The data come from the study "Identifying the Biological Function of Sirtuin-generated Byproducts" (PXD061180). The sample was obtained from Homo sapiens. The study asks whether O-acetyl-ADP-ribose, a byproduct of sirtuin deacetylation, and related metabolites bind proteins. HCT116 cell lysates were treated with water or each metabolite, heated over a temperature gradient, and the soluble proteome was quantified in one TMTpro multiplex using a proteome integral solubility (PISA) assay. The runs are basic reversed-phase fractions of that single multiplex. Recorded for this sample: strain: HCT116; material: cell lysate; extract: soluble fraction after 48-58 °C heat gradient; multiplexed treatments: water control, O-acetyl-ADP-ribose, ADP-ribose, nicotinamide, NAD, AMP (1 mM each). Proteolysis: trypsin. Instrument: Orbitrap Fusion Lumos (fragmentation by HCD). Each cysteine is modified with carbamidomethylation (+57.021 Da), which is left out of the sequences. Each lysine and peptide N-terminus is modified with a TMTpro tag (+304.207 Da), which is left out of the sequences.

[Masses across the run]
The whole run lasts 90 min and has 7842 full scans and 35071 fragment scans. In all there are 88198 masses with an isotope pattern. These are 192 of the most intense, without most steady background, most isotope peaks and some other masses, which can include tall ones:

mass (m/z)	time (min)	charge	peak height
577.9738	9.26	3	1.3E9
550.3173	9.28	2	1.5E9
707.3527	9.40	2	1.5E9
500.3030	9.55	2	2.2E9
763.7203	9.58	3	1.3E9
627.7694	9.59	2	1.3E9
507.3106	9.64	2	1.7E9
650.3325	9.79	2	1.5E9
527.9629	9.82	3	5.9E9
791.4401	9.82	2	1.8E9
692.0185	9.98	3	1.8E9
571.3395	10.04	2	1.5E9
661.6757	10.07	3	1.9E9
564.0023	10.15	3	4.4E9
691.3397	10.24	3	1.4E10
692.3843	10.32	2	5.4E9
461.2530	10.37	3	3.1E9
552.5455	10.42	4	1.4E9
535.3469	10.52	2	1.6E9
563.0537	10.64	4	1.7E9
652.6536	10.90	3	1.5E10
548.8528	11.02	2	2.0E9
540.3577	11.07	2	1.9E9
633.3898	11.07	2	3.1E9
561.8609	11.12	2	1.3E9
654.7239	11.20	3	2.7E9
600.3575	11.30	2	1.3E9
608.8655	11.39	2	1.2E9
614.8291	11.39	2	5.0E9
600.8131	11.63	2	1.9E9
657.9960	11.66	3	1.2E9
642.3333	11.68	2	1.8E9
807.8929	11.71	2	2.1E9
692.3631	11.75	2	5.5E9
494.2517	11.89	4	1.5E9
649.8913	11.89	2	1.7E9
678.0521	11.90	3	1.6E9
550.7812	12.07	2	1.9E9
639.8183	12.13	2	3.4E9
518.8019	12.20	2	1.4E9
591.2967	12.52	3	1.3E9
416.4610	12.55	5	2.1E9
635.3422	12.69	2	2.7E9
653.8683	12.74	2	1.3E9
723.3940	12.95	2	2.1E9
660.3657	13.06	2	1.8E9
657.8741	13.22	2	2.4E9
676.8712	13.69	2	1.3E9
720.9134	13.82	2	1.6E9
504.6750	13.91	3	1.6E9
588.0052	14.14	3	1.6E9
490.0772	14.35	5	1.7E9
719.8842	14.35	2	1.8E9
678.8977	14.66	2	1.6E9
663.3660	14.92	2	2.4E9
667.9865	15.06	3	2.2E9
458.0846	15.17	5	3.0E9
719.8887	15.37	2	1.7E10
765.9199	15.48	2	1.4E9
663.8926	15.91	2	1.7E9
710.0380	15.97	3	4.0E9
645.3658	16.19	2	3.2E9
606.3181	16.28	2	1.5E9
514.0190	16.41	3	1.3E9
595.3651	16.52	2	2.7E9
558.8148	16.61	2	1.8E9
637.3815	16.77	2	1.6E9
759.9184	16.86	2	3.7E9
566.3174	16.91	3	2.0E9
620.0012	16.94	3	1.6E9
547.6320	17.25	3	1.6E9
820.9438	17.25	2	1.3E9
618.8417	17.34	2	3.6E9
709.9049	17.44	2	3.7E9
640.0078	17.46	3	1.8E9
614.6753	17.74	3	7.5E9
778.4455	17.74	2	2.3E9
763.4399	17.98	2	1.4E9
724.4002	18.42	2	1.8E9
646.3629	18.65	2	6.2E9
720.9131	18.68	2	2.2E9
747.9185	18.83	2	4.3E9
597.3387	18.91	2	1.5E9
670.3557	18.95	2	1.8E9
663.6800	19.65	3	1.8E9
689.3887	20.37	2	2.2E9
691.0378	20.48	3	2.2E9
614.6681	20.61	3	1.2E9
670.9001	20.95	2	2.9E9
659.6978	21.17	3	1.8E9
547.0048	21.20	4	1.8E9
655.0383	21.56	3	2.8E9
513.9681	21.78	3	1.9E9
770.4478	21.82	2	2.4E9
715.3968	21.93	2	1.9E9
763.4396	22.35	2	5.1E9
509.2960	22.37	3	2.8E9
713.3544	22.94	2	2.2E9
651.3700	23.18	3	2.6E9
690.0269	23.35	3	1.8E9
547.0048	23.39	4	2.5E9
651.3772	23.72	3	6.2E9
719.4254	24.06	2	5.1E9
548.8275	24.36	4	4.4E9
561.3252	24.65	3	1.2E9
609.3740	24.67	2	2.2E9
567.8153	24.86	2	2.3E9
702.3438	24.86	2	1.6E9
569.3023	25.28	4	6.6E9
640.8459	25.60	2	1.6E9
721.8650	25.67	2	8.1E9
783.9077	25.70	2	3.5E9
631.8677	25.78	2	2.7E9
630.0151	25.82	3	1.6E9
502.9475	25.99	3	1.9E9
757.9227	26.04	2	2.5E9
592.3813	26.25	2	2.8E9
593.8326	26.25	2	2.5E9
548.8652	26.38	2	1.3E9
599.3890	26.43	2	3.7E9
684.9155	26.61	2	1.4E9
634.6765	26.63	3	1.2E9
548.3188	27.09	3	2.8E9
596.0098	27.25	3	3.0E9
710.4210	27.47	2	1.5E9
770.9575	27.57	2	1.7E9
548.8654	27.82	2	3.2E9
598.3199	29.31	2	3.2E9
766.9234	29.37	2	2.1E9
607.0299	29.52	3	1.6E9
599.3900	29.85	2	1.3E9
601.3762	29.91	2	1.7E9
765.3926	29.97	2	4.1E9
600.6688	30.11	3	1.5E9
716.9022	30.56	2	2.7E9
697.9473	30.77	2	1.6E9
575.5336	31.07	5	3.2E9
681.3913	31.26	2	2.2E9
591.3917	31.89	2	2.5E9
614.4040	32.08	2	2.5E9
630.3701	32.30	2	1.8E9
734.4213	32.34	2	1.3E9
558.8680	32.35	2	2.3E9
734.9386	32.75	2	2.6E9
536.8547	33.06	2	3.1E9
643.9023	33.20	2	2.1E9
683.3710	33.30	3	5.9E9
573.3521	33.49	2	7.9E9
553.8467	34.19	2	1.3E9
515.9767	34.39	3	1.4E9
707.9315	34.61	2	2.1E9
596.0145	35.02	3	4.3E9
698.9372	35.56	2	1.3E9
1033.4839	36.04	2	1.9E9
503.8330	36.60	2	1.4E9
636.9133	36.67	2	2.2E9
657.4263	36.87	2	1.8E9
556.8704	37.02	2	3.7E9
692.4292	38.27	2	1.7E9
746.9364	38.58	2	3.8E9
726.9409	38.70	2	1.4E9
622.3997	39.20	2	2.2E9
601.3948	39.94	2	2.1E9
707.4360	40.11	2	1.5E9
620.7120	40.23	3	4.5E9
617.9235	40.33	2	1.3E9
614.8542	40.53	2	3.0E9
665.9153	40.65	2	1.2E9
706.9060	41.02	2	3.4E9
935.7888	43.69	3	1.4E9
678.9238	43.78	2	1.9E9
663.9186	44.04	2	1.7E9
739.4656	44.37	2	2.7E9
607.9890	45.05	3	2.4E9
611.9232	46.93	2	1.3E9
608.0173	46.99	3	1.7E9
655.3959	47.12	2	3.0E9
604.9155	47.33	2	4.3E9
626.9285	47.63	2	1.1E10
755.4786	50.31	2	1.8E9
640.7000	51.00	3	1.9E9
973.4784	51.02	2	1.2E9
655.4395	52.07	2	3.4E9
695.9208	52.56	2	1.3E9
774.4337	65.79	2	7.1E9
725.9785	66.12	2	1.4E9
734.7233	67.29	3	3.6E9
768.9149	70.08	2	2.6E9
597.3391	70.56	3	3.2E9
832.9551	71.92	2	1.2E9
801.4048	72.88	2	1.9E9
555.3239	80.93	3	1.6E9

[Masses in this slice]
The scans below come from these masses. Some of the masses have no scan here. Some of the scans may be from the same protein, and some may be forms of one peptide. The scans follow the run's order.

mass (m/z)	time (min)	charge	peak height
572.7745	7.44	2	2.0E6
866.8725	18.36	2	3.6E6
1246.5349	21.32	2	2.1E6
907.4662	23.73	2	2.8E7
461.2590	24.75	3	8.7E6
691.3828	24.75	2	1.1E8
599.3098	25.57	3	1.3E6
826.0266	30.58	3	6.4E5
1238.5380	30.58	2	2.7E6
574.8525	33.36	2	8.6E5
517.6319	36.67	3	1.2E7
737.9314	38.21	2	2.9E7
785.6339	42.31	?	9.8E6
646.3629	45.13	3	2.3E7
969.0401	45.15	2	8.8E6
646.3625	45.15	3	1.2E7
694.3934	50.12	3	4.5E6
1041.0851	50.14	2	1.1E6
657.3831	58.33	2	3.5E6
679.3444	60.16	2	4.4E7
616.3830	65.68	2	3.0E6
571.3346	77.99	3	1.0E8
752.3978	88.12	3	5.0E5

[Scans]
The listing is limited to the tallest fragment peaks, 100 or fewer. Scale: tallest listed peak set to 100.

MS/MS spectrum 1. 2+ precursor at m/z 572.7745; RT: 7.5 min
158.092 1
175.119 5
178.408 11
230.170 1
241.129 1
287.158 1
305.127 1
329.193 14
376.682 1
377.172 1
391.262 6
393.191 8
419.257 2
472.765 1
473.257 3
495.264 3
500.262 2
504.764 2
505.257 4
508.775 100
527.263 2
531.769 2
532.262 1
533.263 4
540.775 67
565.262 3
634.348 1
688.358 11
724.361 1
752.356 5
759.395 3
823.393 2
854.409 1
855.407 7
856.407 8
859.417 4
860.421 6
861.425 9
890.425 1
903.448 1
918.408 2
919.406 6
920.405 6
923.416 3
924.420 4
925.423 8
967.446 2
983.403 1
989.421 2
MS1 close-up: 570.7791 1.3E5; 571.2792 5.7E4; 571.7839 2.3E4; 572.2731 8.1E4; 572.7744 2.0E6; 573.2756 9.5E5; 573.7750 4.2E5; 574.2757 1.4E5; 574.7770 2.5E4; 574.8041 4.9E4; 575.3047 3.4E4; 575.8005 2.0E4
Peak labels:
y1-NH3 158.09
y1 175.12
y2-NH3 305.13
y3-CH4SO 329.19
a1 391.26
y3 393.19
b1 419.26
precursor-CH4SO 2+ 540.78
b4-CH4SO 688.36
a4 724.36
b4 752.36
b5-CH4SO 759.40
b5 823.39
Rank 1: NM(+15.99)ADAM(+15.99)R (prob. 90%)
From: ATP-citrate synthase (ACLY, P53396)

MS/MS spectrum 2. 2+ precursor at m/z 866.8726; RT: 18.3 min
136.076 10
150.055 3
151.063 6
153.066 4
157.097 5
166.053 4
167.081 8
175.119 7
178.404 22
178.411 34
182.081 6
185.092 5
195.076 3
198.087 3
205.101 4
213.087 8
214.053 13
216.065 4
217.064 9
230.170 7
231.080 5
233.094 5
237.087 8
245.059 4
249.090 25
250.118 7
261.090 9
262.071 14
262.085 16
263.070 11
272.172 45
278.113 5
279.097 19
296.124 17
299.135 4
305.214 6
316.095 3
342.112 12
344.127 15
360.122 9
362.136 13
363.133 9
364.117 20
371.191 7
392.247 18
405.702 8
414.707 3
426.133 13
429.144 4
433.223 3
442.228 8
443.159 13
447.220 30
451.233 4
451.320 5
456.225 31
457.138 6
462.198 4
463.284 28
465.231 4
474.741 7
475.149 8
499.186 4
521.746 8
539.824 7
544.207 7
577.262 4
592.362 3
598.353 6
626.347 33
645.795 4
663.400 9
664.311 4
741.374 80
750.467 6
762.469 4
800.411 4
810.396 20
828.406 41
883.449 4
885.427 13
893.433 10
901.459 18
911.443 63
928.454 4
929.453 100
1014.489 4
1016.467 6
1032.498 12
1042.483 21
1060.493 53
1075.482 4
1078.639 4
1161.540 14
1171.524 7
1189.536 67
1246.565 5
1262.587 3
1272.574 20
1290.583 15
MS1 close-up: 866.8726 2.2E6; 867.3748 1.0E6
Peak labels:
immonium Y 136.08
y1 182.08
int TM-CO 205.10
int TM(+15.99)-H2O 231.08
int TM 233.09
int TM(+15.99) 249.09
int ME 261.09
int M(+15.99)N 262.09
y2-H2O 278.11
y2-NH3 279.10
y2 296.12
tag ion 305.21
int TME-H2O 344.13
int TME 362.14
int TM(+15.99)N 363.13
b1 392.25
y3-NH3 426.13
y3 443.16
b2 463.28
y4 544.21
a3 598.35
b3 626.35
b4 741.37
a5 800.41
b5-H2O 810.40
b5 828.41
a6 901.46
b6-H2O 911.44
b6 929.45
a7 1032.50
b7-H2O 1042.48
b7 1060.49
a8 1161.54
b8-H2O 1171.52
b8 1189.54
a9 1262.59
b9-H2O 1272.57
b9 1290.58
Rank 1: SAYDSTMETM(+15.99)NY (prob. 99%)
From: ATP-citrate synthase (ACLY, P53396)

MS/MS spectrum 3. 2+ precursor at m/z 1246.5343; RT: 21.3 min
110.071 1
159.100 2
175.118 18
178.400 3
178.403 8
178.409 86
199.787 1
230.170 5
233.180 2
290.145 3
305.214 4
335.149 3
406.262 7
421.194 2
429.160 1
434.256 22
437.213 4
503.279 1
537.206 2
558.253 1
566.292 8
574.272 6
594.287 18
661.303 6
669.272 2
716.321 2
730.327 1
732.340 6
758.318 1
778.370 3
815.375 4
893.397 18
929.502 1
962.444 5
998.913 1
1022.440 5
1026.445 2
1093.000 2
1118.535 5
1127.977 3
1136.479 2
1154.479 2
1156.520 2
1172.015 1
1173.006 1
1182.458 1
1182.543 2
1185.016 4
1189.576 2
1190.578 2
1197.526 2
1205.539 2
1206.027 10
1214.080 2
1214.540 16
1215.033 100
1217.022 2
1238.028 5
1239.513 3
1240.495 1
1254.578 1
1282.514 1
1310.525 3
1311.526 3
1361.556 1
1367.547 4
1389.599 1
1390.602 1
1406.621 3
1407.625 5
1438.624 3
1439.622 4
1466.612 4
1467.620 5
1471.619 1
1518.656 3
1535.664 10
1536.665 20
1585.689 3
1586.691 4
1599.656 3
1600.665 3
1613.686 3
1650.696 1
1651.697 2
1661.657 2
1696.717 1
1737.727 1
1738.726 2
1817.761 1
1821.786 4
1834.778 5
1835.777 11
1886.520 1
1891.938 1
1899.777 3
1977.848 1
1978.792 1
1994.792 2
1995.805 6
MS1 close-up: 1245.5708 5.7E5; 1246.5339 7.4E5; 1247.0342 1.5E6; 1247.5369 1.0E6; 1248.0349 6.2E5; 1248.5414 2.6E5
Peak labels:
immonium H 110.07
y1 175.12
y2 290.15
tag ion 305.21
a1 406.26
int PSDE 429.16
b1 434.26
y3 437.21
a2 566.29
y4 574.27
b2 594.29
y5 661.30
y6 732.34
b4 778.37
y7-CH4SO 815.38
b5 893.40
y8-CH4SO 962.44
b6 1022.44
y8 1026.45
y10-CH4SO 1118.54
y10 1182.54
y11-CH4SO 1189.58
y11-CH4SO isotope 1190.58
precursor-NH3 2+ 1238.03
b9 1310.53
b9 isotope 1311.53
b10 1367.55
y13-CH4SO 1406.62
a11 1438.62
a11 isotope 1439.62
b11 1466.61
b11 isotope 1467.62
y14-CH4SO 1535.66
a12 1585.69
a12 isotope 1586.69
y14 1599.66
y14 isotope 1600.67
b12 1613.69
y15-CH4SO 1650.70
y15-CH4SO isotope 1651.70
b13-CH4SO 1696.72
y16-CH4SO 1737.73
y16-CH4SO isotope 1738.73
y17-CH4SO 1834.78
Rank 1: ECPSDECGAGVFM(+15.99)ASHFDR (prob. 99%)
From: Ubiquitin-ribosomal protein eS31 fusion protein (RPS27A, P62979)

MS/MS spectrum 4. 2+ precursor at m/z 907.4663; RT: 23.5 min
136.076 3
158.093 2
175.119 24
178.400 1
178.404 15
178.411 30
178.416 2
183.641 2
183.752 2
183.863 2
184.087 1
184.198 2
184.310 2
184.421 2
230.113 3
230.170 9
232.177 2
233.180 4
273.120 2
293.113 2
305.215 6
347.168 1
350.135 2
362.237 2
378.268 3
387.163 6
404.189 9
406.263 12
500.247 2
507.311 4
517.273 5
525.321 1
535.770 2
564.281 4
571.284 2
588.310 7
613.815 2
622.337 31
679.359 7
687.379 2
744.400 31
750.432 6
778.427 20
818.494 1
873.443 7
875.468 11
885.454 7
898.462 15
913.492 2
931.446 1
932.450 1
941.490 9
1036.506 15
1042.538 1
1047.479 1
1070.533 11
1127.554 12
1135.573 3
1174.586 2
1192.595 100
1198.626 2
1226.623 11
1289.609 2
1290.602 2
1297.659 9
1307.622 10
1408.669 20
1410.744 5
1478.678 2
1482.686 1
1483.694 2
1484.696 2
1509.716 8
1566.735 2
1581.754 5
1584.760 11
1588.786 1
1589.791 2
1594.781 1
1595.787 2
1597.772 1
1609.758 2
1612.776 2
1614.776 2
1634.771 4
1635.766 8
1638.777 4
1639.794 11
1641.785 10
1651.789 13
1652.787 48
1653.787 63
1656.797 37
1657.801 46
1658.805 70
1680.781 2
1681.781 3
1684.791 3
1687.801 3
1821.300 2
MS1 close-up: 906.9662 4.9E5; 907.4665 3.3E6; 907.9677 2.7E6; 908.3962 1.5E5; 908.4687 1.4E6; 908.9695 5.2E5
Peak labels:
immonium Y 136.08
y1-NH3 158.09
y1 175.12
y2-NH3 273.12
int YE 293.11
tag ion 305.22
y3 347.17
int YEG 350.14
a1 378.27
y4-NH3 387.16
y4 404.19
b1 406.26
y5-NH3 500.25
b2 507.31
y5 517.27
y6-NH3 571.28
y6 588.31
b3 622.34
b4 679.36
y7 687.38
y8 744.40
a5 750.43
b5 778.43
y9 873.44
precursor-H2O 2+ 898.46
a6 913.49
b6 941.49
y10 1036.51
a7 1042.54
b7 1070.53
b8 1127.55
y11 1135.57
y12-H2O 1174.59
y12 1192.60
a9 1198.63
b9 1226.62
y13-H2O 1289.61
y13-NH3 1290.60
b10 1297.66
y13 1307.62
y14 1408.67
b11 1410.74
Rank 1: TTDGVYEGVAIGGDR (prob. 99%)
From: ATP-citrate synthase (ACLY, P53396)

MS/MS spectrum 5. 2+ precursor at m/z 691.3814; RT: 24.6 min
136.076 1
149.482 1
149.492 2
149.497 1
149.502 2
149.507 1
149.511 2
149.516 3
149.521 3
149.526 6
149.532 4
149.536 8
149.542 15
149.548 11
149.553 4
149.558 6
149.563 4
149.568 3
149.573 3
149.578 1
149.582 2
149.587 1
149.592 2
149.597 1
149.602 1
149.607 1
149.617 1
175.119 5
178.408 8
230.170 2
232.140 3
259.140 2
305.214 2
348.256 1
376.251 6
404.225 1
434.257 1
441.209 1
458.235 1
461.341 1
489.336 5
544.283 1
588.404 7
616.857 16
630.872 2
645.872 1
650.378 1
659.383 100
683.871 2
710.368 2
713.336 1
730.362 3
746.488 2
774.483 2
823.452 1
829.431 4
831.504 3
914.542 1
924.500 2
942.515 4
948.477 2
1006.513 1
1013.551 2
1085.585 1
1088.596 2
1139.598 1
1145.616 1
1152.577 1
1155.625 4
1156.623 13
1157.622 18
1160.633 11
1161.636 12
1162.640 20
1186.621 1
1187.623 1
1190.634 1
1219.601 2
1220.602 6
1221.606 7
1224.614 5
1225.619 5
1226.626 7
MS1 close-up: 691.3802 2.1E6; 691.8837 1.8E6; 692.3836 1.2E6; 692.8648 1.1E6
Peak labels:
y1 175.12
y2-NH3 259.14
tag ion 305.21
a1 348.26
b1 376.25
y3 404.23
a2 461.34
b2 489.34
y5-CH4SO 544.28
b3 588.40
precursor-CH4SO 2+ 659.38
y6-CH4SO 730.36
a4 746.49
b4 774.48
y7-CH4SO 829.43
b5 831.50
b6-CH4SO 914.54
y8-CH4SO 942.52
y8 1006.51
b7-H2O 1088.60
Rank 1: AIVWGM(+15.99)QTR (prob. 90%)
From: ATP-citrate synthase (ACLY, P53396)

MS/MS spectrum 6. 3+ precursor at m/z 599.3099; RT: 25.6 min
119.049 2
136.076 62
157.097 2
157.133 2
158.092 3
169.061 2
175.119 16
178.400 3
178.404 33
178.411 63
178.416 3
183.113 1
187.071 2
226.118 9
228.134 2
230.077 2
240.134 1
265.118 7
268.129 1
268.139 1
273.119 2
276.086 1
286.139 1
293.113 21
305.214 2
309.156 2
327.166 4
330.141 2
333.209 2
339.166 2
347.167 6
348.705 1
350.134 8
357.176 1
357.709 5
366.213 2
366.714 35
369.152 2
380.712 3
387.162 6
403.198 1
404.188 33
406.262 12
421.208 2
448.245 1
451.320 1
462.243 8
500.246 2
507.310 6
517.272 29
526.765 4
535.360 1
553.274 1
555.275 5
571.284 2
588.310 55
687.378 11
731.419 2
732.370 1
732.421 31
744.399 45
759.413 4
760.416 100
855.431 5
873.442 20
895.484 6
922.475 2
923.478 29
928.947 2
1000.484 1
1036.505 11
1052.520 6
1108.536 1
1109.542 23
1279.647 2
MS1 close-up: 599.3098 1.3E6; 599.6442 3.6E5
Relative to scan 4, this peptide measures about 18.01 Da lighter. The peaks in common include that scan's y3, y4, y5, y6, y7, y8, y9 and y10. Moved by the same mass: that scan's b5 to 760.42, b6 to 923.48, b7 to 1052.52, b8 to 1109.54, b10 to 1279.65.
Peak labels:
immonium Y 136.08
int GV 157.10
y1-NH3 158.09
int EG-H2O 169.06
y1 175.12
int EG 187.07
int GVA 228.13
int GGD 230.08
int YE-CO 265.12
int EGV-H2O 268.13
y2-NH3 273.12
int EGV 286.14
int YE 293.11
tag ion 305.21
y3-NH3 330.14
y3 347.17
int YEG 350.13
int EGVA 357.18
y4-NH3 387.16
y4 404.19
b1 406.26
y5-NH3 500.25
b2 507.31
y5 517.27
y6-NH3 571.28
y6 588.31
y7 687.38
a5 732.42
y8 744.40
b5 760.42
y9-H2O 855.43
y9 873.44
a6 895.48
b6 923.48
y10 1036.51
b7 1052.52
b8 1109.54
b10 1279.65
Rank 1: TTD(-18.01)GVYEGVAIGGDR (prob. 85%)
From: ATP-citrate synthase (ACLY, P53396)

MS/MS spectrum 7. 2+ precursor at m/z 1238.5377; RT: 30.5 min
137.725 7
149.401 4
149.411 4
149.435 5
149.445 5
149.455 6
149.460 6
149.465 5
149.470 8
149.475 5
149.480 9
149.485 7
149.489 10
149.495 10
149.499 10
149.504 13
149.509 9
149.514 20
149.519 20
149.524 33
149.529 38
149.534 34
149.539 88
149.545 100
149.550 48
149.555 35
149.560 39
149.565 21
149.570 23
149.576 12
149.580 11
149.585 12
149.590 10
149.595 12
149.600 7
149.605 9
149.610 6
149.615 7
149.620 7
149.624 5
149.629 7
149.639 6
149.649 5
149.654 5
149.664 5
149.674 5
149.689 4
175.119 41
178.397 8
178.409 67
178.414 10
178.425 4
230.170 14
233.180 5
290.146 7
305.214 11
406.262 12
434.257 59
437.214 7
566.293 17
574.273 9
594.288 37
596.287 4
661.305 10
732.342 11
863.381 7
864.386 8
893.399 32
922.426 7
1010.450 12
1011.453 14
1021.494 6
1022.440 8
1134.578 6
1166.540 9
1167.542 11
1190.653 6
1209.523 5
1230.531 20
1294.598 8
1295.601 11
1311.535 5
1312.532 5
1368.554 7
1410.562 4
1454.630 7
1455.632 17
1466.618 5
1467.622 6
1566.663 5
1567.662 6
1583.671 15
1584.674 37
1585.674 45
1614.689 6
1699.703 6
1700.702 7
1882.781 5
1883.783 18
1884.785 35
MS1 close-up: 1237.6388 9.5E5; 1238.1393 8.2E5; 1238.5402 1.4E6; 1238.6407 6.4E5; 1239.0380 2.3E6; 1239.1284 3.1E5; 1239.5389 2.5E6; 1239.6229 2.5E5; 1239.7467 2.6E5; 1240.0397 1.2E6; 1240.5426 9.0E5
Relative to scan 3, this peptide measures about 15.99 Da lighter. Recurring here: scan 3's b6, b11, y1, y2, y3, y4, y5 and y6. Moved by the same mass: that scan's y8 to 1010.45, y10 to 1166.54, y14 to 1583.67.
Peak labels:
y1 175.12
y2 290.15
tag ion 305.21
a1 406.26
b1 434.26
y3 437.21
a2 566.29
y4 574.27
b2 594.29
y5 661.31
y6 732.34
y7 863.38
b5 893.40
y8 1010.45
y8 isotope 1011.45
b6 1022.44
y10 1166.54
y10 isotope 1167.54
y12 1294.60
y12 isotope 1295.60
y13 1454.63
b11 1466.62
b11 isotope 1467.62
y14 1583.67
y17 1882.78
b15-H2O 1884.79
Rank 1: ECPSDECGAGVFMASHFDR (prob. 99%)
From: Ubiquitin-ribosomal protein eS31 fusion protein (RPS27A, P62979)

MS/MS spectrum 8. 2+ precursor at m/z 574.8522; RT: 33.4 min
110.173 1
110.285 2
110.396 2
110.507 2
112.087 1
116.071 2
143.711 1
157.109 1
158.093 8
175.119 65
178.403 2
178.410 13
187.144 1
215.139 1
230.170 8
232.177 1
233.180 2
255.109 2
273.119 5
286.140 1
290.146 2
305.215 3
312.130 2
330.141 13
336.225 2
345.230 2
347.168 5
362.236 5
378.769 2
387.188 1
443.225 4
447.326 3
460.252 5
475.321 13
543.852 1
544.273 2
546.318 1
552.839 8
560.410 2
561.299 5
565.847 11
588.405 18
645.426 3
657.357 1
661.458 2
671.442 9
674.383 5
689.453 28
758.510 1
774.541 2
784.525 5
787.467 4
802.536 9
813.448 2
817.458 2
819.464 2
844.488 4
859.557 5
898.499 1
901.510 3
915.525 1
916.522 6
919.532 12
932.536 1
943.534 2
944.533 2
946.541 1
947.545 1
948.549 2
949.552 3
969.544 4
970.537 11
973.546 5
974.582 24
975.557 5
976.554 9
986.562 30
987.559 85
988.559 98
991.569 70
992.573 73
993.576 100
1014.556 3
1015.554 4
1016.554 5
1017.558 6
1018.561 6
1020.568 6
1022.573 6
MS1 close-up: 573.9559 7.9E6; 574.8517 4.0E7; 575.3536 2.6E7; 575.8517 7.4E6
Peak labels:
immonium R-NH3 112.09
y1-H2O 157.11
y1-NH3 158.09
y1 175.12
y2-NH3 273.12
int IGD 286.14
y2 290.15
tag ion 305.22
y3-NH3 330.14
y3 347.17
b1 362.24
int TIGD 387.19
y4-NH3 443.23
a2 447.33
y4 460.25
b2 475.32
y5-NH3 544.27
a3 560.41
y5 561.30
precursor-H2O 2+ 565.85
b3 588.41
y6-NH3 657.36
a4 661.46
b4-H2O 671.44
y6 674.38
b4 689.45
a5 774.54
b5-H2O 784.53
y7 787.47
b5 802.54
b6 859.56
b7 974.58
Rank 1: GLLTIGDR (prob. 99%)
From: ATP-citrate synthase (ACLY, P53396)

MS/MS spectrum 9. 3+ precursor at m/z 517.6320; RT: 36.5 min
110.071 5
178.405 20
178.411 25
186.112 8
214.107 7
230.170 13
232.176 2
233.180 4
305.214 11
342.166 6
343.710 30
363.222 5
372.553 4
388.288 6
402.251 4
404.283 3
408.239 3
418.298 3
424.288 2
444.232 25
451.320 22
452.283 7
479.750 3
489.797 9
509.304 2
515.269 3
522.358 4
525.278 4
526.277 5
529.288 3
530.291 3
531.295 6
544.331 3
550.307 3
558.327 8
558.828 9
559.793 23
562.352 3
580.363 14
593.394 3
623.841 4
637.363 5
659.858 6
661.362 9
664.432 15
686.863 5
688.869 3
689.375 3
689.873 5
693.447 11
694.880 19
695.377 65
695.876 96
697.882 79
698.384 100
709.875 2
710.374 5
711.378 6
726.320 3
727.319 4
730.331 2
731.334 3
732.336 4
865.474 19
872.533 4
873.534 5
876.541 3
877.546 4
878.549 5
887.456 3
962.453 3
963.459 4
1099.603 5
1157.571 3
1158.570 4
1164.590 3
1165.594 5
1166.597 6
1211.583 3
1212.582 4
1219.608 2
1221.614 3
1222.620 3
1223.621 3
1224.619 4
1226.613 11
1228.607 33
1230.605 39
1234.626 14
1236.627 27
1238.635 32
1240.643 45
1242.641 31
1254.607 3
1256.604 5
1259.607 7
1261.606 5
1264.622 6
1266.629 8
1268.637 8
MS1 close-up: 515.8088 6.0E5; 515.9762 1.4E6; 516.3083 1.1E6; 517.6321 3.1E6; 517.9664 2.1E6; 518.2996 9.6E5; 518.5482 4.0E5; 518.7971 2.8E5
Peak labels:
tag ion 305.21
a1 424.29
y1 451.32
b1 452.28
b2 509.30
y2 522.36
y9 2+ 550.31
y3 593.39
b4 637.36
y4 664.43
b6 887.46
y9 1099.60
Rank 1: FGGALDAAAK + a sodium ion in place of a proton (+21.982 Da) (site open) (prob. 40%)
From: ATP-citrate synthase (ACLY, P53396), if the peptide is right

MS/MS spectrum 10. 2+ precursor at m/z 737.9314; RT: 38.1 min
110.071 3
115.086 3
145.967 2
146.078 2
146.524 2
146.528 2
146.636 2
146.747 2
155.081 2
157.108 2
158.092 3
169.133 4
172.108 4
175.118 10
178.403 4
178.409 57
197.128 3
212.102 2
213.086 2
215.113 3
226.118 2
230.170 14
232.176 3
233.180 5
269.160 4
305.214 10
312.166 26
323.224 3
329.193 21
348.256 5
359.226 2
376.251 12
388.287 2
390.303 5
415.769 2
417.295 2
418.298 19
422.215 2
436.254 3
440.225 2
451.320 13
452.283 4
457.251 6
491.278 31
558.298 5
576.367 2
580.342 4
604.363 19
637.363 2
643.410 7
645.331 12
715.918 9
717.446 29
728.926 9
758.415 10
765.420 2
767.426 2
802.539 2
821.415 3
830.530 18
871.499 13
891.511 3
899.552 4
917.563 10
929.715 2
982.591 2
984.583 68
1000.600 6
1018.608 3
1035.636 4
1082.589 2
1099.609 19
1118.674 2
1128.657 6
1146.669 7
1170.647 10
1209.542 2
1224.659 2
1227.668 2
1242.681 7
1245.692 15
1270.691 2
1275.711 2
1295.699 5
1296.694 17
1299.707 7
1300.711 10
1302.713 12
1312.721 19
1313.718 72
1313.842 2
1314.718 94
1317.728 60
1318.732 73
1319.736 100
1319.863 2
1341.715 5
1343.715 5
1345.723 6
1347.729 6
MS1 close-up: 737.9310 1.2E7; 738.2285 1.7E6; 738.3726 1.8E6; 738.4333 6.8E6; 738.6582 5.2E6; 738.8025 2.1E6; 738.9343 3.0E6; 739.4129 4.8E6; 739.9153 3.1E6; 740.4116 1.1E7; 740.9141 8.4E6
Peak labels:
y1-H2O 157.11
y1-NH3 158.09
y1 175.12
y2-NH3 215.11
tag ion 305.21
y3-NH3 312.17
y3 329.19
a1 348.26
b1 376.25
y8 2+ 436.25
y4-NH3 440.23
y4 457.25
b2 491.28
y5 558.30
a3 576.37
b3 604.36
y6 645.33
b4 717.45
precursor-H2O 2+ 728.93
y7 758.42
a5 802.54
b5 830.53
y8 871.50
b6-H2O 899.55
b6 917.56
y9 984.58
b7-H2O 1000.60
b7 1018.61
y10-NH3 1082.59
y10 1099.61
a8 1118.67
b8-H2O 1128.66
b8 1146.67
Rank 1: ADLLLSTQPGR (prob. 99%)
From: Amino acid transporter heavy chain SLC3A2 (SLC3A2, P08195)

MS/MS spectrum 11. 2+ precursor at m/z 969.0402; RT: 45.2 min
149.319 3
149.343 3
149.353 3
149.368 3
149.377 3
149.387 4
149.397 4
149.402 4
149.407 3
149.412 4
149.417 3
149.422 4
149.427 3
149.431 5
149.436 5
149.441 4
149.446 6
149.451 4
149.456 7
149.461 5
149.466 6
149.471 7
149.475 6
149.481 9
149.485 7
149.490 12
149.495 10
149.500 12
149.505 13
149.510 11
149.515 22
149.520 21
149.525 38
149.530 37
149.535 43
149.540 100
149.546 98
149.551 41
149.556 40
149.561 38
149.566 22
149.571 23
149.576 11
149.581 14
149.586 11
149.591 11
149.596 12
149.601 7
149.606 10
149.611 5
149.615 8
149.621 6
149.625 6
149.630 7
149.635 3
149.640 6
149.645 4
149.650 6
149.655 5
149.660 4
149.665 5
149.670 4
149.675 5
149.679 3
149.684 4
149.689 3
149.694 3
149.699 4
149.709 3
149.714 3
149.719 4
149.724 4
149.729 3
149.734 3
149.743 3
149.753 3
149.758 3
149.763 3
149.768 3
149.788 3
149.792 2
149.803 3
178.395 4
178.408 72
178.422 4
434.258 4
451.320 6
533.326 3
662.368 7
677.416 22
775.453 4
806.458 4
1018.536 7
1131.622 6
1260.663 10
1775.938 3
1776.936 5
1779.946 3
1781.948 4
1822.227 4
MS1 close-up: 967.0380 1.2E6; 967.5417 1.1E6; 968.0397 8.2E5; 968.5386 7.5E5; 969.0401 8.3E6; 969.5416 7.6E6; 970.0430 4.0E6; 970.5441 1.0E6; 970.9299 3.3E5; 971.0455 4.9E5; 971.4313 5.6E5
Peak labels:
b1 434.26
y1 451.32
b2 533.33
b3 662.37
y3 677.42
b4 775.45
y4 806.46
b6 1018.54
b7 1131.62
b8 1260.66
Rank 1: EVELNELEPEK (prob. 90%)
From: Amino acid transporter heavy chain SLC3A2 (SLC3A2, P08195)

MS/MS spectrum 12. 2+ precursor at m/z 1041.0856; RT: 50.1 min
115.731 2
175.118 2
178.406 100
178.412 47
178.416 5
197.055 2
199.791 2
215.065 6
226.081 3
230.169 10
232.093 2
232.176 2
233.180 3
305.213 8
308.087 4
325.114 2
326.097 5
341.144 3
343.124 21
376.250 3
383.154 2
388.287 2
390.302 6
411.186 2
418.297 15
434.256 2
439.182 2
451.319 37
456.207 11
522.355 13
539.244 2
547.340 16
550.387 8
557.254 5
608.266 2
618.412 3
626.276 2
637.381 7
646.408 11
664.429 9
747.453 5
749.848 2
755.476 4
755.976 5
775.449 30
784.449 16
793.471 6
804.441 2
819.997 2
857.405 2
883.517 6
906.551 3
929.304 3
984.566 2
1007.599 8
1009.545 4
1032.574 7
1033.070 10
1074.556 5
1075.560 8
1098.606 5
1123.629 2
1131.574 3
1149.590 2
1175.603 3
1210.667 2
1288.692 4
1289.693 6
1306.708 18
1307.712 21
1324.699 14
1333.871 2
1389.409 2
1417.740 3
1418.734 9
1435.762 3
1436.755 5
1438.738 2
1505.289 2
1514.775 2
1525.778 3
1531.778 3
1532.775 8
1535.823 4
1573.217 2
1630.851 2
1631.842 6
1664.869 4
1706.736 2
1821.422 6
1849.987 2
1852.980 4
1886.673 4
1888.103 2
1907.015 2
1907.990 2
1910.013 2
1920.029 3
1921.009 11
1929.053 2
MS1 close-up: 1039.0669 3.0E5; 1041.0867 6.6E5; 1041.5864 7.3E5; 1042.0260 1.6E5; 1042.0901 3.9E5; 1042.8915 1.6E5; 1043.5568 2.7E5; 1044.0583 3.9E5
Peak labels:
tag ion 305.21
a1 390.30
b1 418.30
y1 451.32
b2 547.34
y2 550.39
a3 618.41
b3 646.41
y3 664.43
a4 747.45
b4 775.45
y4 793.47
y5 906.55
y6 1007.60
precursor-NH3 2+ 1032.57
precursor-NH3 2+ isotope 1033.07
b7 1074.56
b8 1175.60
b9 1288.69
y9-NH3 1289.69
y9 1306.71
y9 isotope 1307.71
b10 1417.74
y10-NH3 1418.73
y10 1435.76
b11 1531.78
b12 1630.85
Rank 1: LEVEPSDTIENVK (prob. 99%)
From: Ubiquitin-ribosomal protein eS31 fusion protein (RPS27A, P62979) (or a close relative)

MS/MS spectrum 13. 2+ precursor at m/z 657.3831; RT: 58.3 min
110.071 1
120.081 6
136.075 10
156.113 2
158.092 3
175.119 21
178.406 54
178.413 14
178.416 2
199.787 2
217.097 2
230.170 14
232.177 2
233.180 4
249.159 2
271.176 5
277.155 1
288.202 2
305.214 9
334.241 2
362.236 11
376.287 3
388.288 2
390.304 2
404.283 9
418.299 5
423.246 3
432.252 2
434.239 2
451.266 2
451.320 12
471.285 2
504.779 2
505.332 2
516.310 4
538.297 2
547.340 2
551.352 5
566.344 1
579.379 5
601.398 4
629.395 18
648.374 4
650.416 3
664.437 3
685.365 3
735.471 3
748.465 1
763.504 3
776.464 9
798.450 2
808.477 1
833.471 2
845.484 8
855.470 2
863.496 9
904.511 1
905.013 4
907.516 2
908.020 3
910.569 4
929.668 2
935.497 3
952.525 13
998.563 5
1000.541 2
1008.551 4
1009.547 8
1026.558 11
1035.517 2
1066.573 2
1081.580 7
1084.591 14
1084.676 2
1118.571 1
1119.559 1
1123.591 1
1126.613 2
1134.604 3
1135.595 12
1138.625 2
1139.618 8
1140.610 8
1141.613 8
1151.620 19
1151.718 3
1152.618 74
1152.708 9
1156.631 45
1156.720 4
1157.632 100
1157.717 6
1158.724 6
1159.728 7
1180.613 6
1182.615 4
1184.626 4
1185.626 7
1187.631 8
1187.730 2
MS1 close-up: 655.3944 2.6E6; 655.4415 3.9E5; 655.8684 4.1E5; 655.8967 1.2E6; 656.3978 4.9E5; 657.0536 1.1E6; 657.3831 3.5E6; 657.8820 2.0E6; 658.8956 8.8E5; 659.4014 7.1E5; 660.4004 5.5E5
Peak labels:
immonium F 120.08
immonium Y 136.08
y1-NH3 158.09
y1 175.12
y2-NH3 271.18
y2 288.20
tag ion 305.21
a1 334.24
b1 362.24
y3-NH3 434.24
y3 451.27
b3 516.31
y4 538.30
a4 601.40
b4 629.40
precursor-H2O 2+ 648.37
y5 685.37
a5 748.47
b5 776.46
y6 798.45
b6-H2O 845.48
y7 855.47
b6 863.50
y8-NH3 935.50
y8 952.53
a7 998.56
b7-H2O 1008.55
b7 1026.56
Rank 1: GPGLFSYIR (prob. 99%)
From: Amino acid transporter heavy chain SLC3A2 (SLC3A2, P08195)

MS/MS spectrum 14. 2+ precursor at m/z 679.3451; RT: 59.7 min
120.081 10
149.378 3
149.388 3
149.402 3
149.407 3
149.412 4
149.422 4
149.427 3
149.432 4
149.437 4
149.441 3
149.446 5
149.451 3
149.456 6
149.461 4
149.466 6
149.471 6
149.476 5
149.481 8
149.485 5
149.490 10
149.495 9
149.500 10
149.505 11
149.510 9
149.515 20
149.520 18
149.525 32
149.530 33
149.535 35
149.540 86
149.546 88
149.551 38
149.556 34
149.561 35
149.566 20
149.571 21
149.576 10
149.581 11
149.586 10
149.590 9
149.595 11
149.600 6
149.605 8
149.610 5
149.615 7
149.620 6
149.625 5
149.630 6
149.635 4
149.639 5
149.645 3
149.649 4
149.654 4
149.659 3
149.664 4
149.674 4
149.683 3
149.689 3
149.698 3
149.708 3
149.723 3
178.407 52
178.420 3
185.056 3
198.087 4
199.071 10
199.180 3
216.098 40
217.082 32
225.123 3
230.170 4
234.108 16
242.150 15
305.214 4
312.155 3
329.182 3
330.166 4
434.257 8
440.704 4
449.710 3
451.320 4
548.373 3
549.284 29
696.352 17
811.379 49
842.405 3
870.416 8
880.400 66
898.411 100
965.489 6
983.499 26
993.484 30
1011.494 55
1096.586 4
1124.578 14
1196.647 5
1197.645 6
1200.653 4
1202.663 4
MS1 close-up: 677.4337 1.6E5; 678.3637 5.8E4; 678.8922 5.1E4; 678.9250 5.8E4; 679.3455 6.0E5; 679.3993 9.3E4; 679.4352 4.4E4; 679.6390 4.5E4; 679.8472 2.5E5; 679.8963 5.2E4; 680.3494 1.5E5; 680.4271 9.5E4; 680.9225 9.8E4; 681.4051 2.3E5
Peak labels:
immonium F 120.08
y2-H2O 216.10
y2-NH3 217.08
y2 234.11
tag ion 305.21
y3-H2O 329.18
y3-NH3 330.17
b1 434.26
b2 549.28
b3 696.35
b4 811.38
a5 870.42
b5-H2O 880.40
b5 898.41
a6 983.50
b6-H2O 993.48
b6 1011.49
a7 1096.59
b7 1124.58
Rank 1: EDFDSLLQS (prob. 99%)
From: Amino acid transporter heavy chain SLC3A2 (SLC3A2, P08195)

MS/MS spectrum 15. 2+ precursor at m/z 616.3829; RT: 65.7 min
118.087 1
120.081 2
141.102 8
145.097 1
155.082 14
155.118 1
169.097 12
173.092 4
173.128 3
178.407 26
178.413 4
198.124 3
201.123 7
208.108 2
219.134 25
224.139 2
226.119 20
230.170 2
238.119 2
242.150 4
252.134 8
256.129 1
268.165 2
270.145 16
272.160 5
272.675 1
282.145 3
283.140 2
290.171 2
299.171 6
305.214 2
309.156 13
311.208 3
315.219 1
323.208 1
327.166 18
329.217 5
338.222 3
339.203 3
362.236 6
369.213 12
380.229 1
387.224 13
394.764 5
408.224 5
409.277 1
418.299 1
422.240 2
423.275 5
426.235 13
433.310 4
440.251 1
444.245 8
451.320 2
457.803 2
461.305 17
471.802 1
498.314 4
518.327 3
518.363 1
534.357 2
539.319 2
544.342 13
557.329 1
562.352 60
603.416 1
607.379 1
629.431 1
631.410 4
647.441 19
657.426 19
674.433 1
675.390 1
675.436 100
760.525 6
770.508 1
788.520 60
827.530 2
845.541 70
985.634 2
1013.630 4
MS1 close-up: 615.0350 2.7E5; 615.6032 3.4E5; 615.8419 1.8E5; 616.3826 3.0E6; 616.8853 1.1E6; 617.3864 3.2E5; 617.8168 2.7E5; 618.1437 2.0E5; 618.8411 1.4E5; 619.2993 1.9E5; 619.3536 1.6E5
Peak labels:
y1 118.09
int PA-CO 141.10
int AT-CO 145.10
int GP 155.08
int PA 169.10
int AT 173.09
y2-H2O 201.12
y2 219.13
int GPA 226.12
int PAT-H2O 252.13
int IGP 268.17
int PAT 270.15
y3-H2O 272.16
y3 290.17
tag ion 305.21
int GPAT 327.17
int IGPA 339.20
b1 362.24
y4-H2O 369.21
y4 387.22
y5-H2O 426.24
a2 433.31
y5 444.25
b2 461.31
a3 534.36
y6-H2O 539.32
b3-H2O 544.34
y6 557.33
b3 562.35
precursor-H2O 2+ 607.38
a4 647.44
b4-H2O 657.43
b4 675.44
a5 760.53
b5-H2O 770.51
b5 788.52
b6-H2O 827.53
b6 845.54
a8 985.63
b8 1013.63
Rank 1: GVTIIGPATV (prob. 99%)
From: ATP-citrate synthase (ACLY, P53396)

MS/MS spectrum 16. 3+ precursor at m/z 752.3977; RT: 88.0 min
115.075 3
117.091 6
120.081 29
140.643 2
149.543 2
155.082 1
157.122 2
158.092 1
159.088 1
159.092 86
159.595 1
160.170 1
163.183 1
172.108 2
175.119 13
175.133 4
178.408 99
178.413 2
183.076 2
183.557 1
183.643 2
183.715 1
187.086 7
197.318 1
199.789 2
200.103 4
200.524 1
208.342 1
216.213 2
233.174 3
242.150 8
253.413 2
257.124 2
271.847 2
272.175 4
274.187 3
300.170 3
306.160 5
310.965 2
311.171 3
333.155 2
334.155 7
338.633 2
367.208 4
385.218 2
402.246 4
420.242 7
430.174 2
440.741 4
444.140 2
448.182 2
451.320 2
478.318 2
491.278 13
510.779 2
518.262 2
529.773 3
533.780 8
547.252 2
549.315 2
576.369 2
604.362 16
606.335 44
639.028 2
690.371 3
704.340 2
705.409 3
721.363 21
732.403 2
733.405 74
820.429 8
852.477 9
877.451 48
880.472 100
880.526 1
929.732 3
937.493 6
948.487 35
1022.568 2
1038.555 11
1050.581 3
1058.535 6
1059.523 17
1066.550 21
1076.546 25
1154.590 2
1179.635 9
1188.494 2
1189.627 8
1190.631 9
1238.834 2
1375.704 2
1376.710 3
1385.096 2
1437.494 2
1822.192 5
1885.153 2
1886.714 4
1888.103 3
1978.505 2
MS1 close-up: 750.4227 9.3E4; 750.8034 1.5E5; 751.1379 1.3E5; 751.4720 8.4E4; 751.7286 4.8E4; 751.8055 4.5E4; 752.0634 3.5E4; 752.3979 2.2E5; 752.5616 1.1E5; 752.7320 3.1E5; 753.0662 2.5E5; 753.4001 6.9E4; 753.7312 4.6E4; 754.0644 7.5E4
Peak labels:
immonium F 120.08
y1-NH3 158.09
immonium W 159.09
int QA-CO 172.11
y1 175.12
int QA 200.10
int LQ 242.15
int QAG 257.12
int WL-CO 272.18
y2 274.19
int WL 300.17
int FW-CO 306.16
int GFQ 333.16
int FW 334.16
y3-NH3 385.22
y3 402.25
b1 420.24
int DGFQ 448.18
b2 491.28
y10-H2O 2+ 529.77
y4 549.32
a3 576.37
b3 604.36
y5 606.34
y6-NH3 704.34
a4 705.41
y6 721.36
b4 733.41
y7 820.43
a5 852.48
y8 877.45
b5 880.47
y9 948.49
a6 1038.56
y10-H2O 1058.54
y10-NH3 1059.52
b6 1066.55
y10 1076.55
b7 1179.64
y11 1189.63
y11 isotope 1190.63
y12 1375.70
y12 isotope 1376.71
Rank 1: DALEFWLQAGVDGFQVR (prob. 99%)
From: Amino acid transporter heavy chain SLC3A2 (SLC3A2, P08195)

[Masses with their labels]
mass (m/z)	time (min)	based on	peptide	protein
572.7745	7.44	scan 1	NM(+15.99)ADAM(+15.99)R	ACLY
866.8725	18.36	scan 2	SAYDSTMETM(+15.99)NY	ACLY
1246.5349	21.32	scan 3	ECPSDECGAGVFM(+15.99)ASHFDR	RPS27A
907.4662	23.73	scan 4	TTDGVYEGVAIGGDR	ACLY
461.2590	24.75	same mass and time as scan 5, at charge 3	AIVWGM(+15.99)QTR	ACLY
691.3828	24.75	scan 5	AIVWGM(+15.99)QTR	ACLY
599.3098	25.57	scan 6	TTD(-18.01)GVYEGVAIGGDR	ACLY
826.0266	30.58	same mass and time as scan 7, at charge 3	ECPSDECGAGVFMASHFDR	RPS27A
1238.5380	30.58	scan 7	ECPSDECGAGVFMASHFDR	RPS27A
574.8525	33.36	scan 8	GLLTIGDR	ACLY
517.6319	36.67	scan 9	FGGALDAAAK plus a sodium ion in place of a proton (+21.982 Da), site not determined (only a guess)	ACLY, if the peptide is right
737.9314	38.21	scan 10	ADLLLSTQPGR	SLC3A2
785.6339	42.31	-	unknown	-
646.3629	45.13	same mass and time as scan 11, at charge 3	EVELNELEPEK	SLC3A2
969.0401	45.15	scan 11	EVELNELEPEK	SLC3A2
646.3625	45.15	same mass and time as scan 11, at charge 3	EVELNELEPEK	SLC3A2
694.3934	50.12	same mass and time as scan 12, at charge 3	LEVEPSDTIENVK	RPS27A (or a close relative)
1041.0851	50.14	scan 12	LEVEPSDTIENVK	RPS27A (or a close relative)
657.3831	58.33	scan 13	GPGLFSYIR	SLC3A2
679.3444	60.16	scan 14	EDFDSLLQS	SLC3A2
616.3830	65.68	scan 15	GVTIIGPATV	ACLY
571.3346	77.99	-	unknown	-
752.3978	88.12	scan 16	DALEFWLQAGVDGFQVR	SLC3A2

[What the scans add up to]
- Scans 1, 2, 4, 5, 6, 8 and 15: 6 peptides of ATP-citrate synthase (ACLY, P53396). These scans cover residues 499-507, 555-561, 577-588, 617-626, 677-691 and 927-934 of its 1101 residues. Scan 9 may belong here too.
- Scans 3, 7 and 12: 2 peptides of Ubiquitin-ribosomal protein eS31 fusion protein (RPS27A, P62979). These scans cover residues 15-27 and 120-138 of its 156 residues. 1 of the peptides could also come from a close relative.
- Scans 10, 11, 13, 14 and 16: 5 peptides of Amino acid transporter heavy chain SLC3A2 (SLC3A2, P08195). These scans cover residues 112-122, 288-296, 332-348, 547-555 and 593-603 of its 630 residues.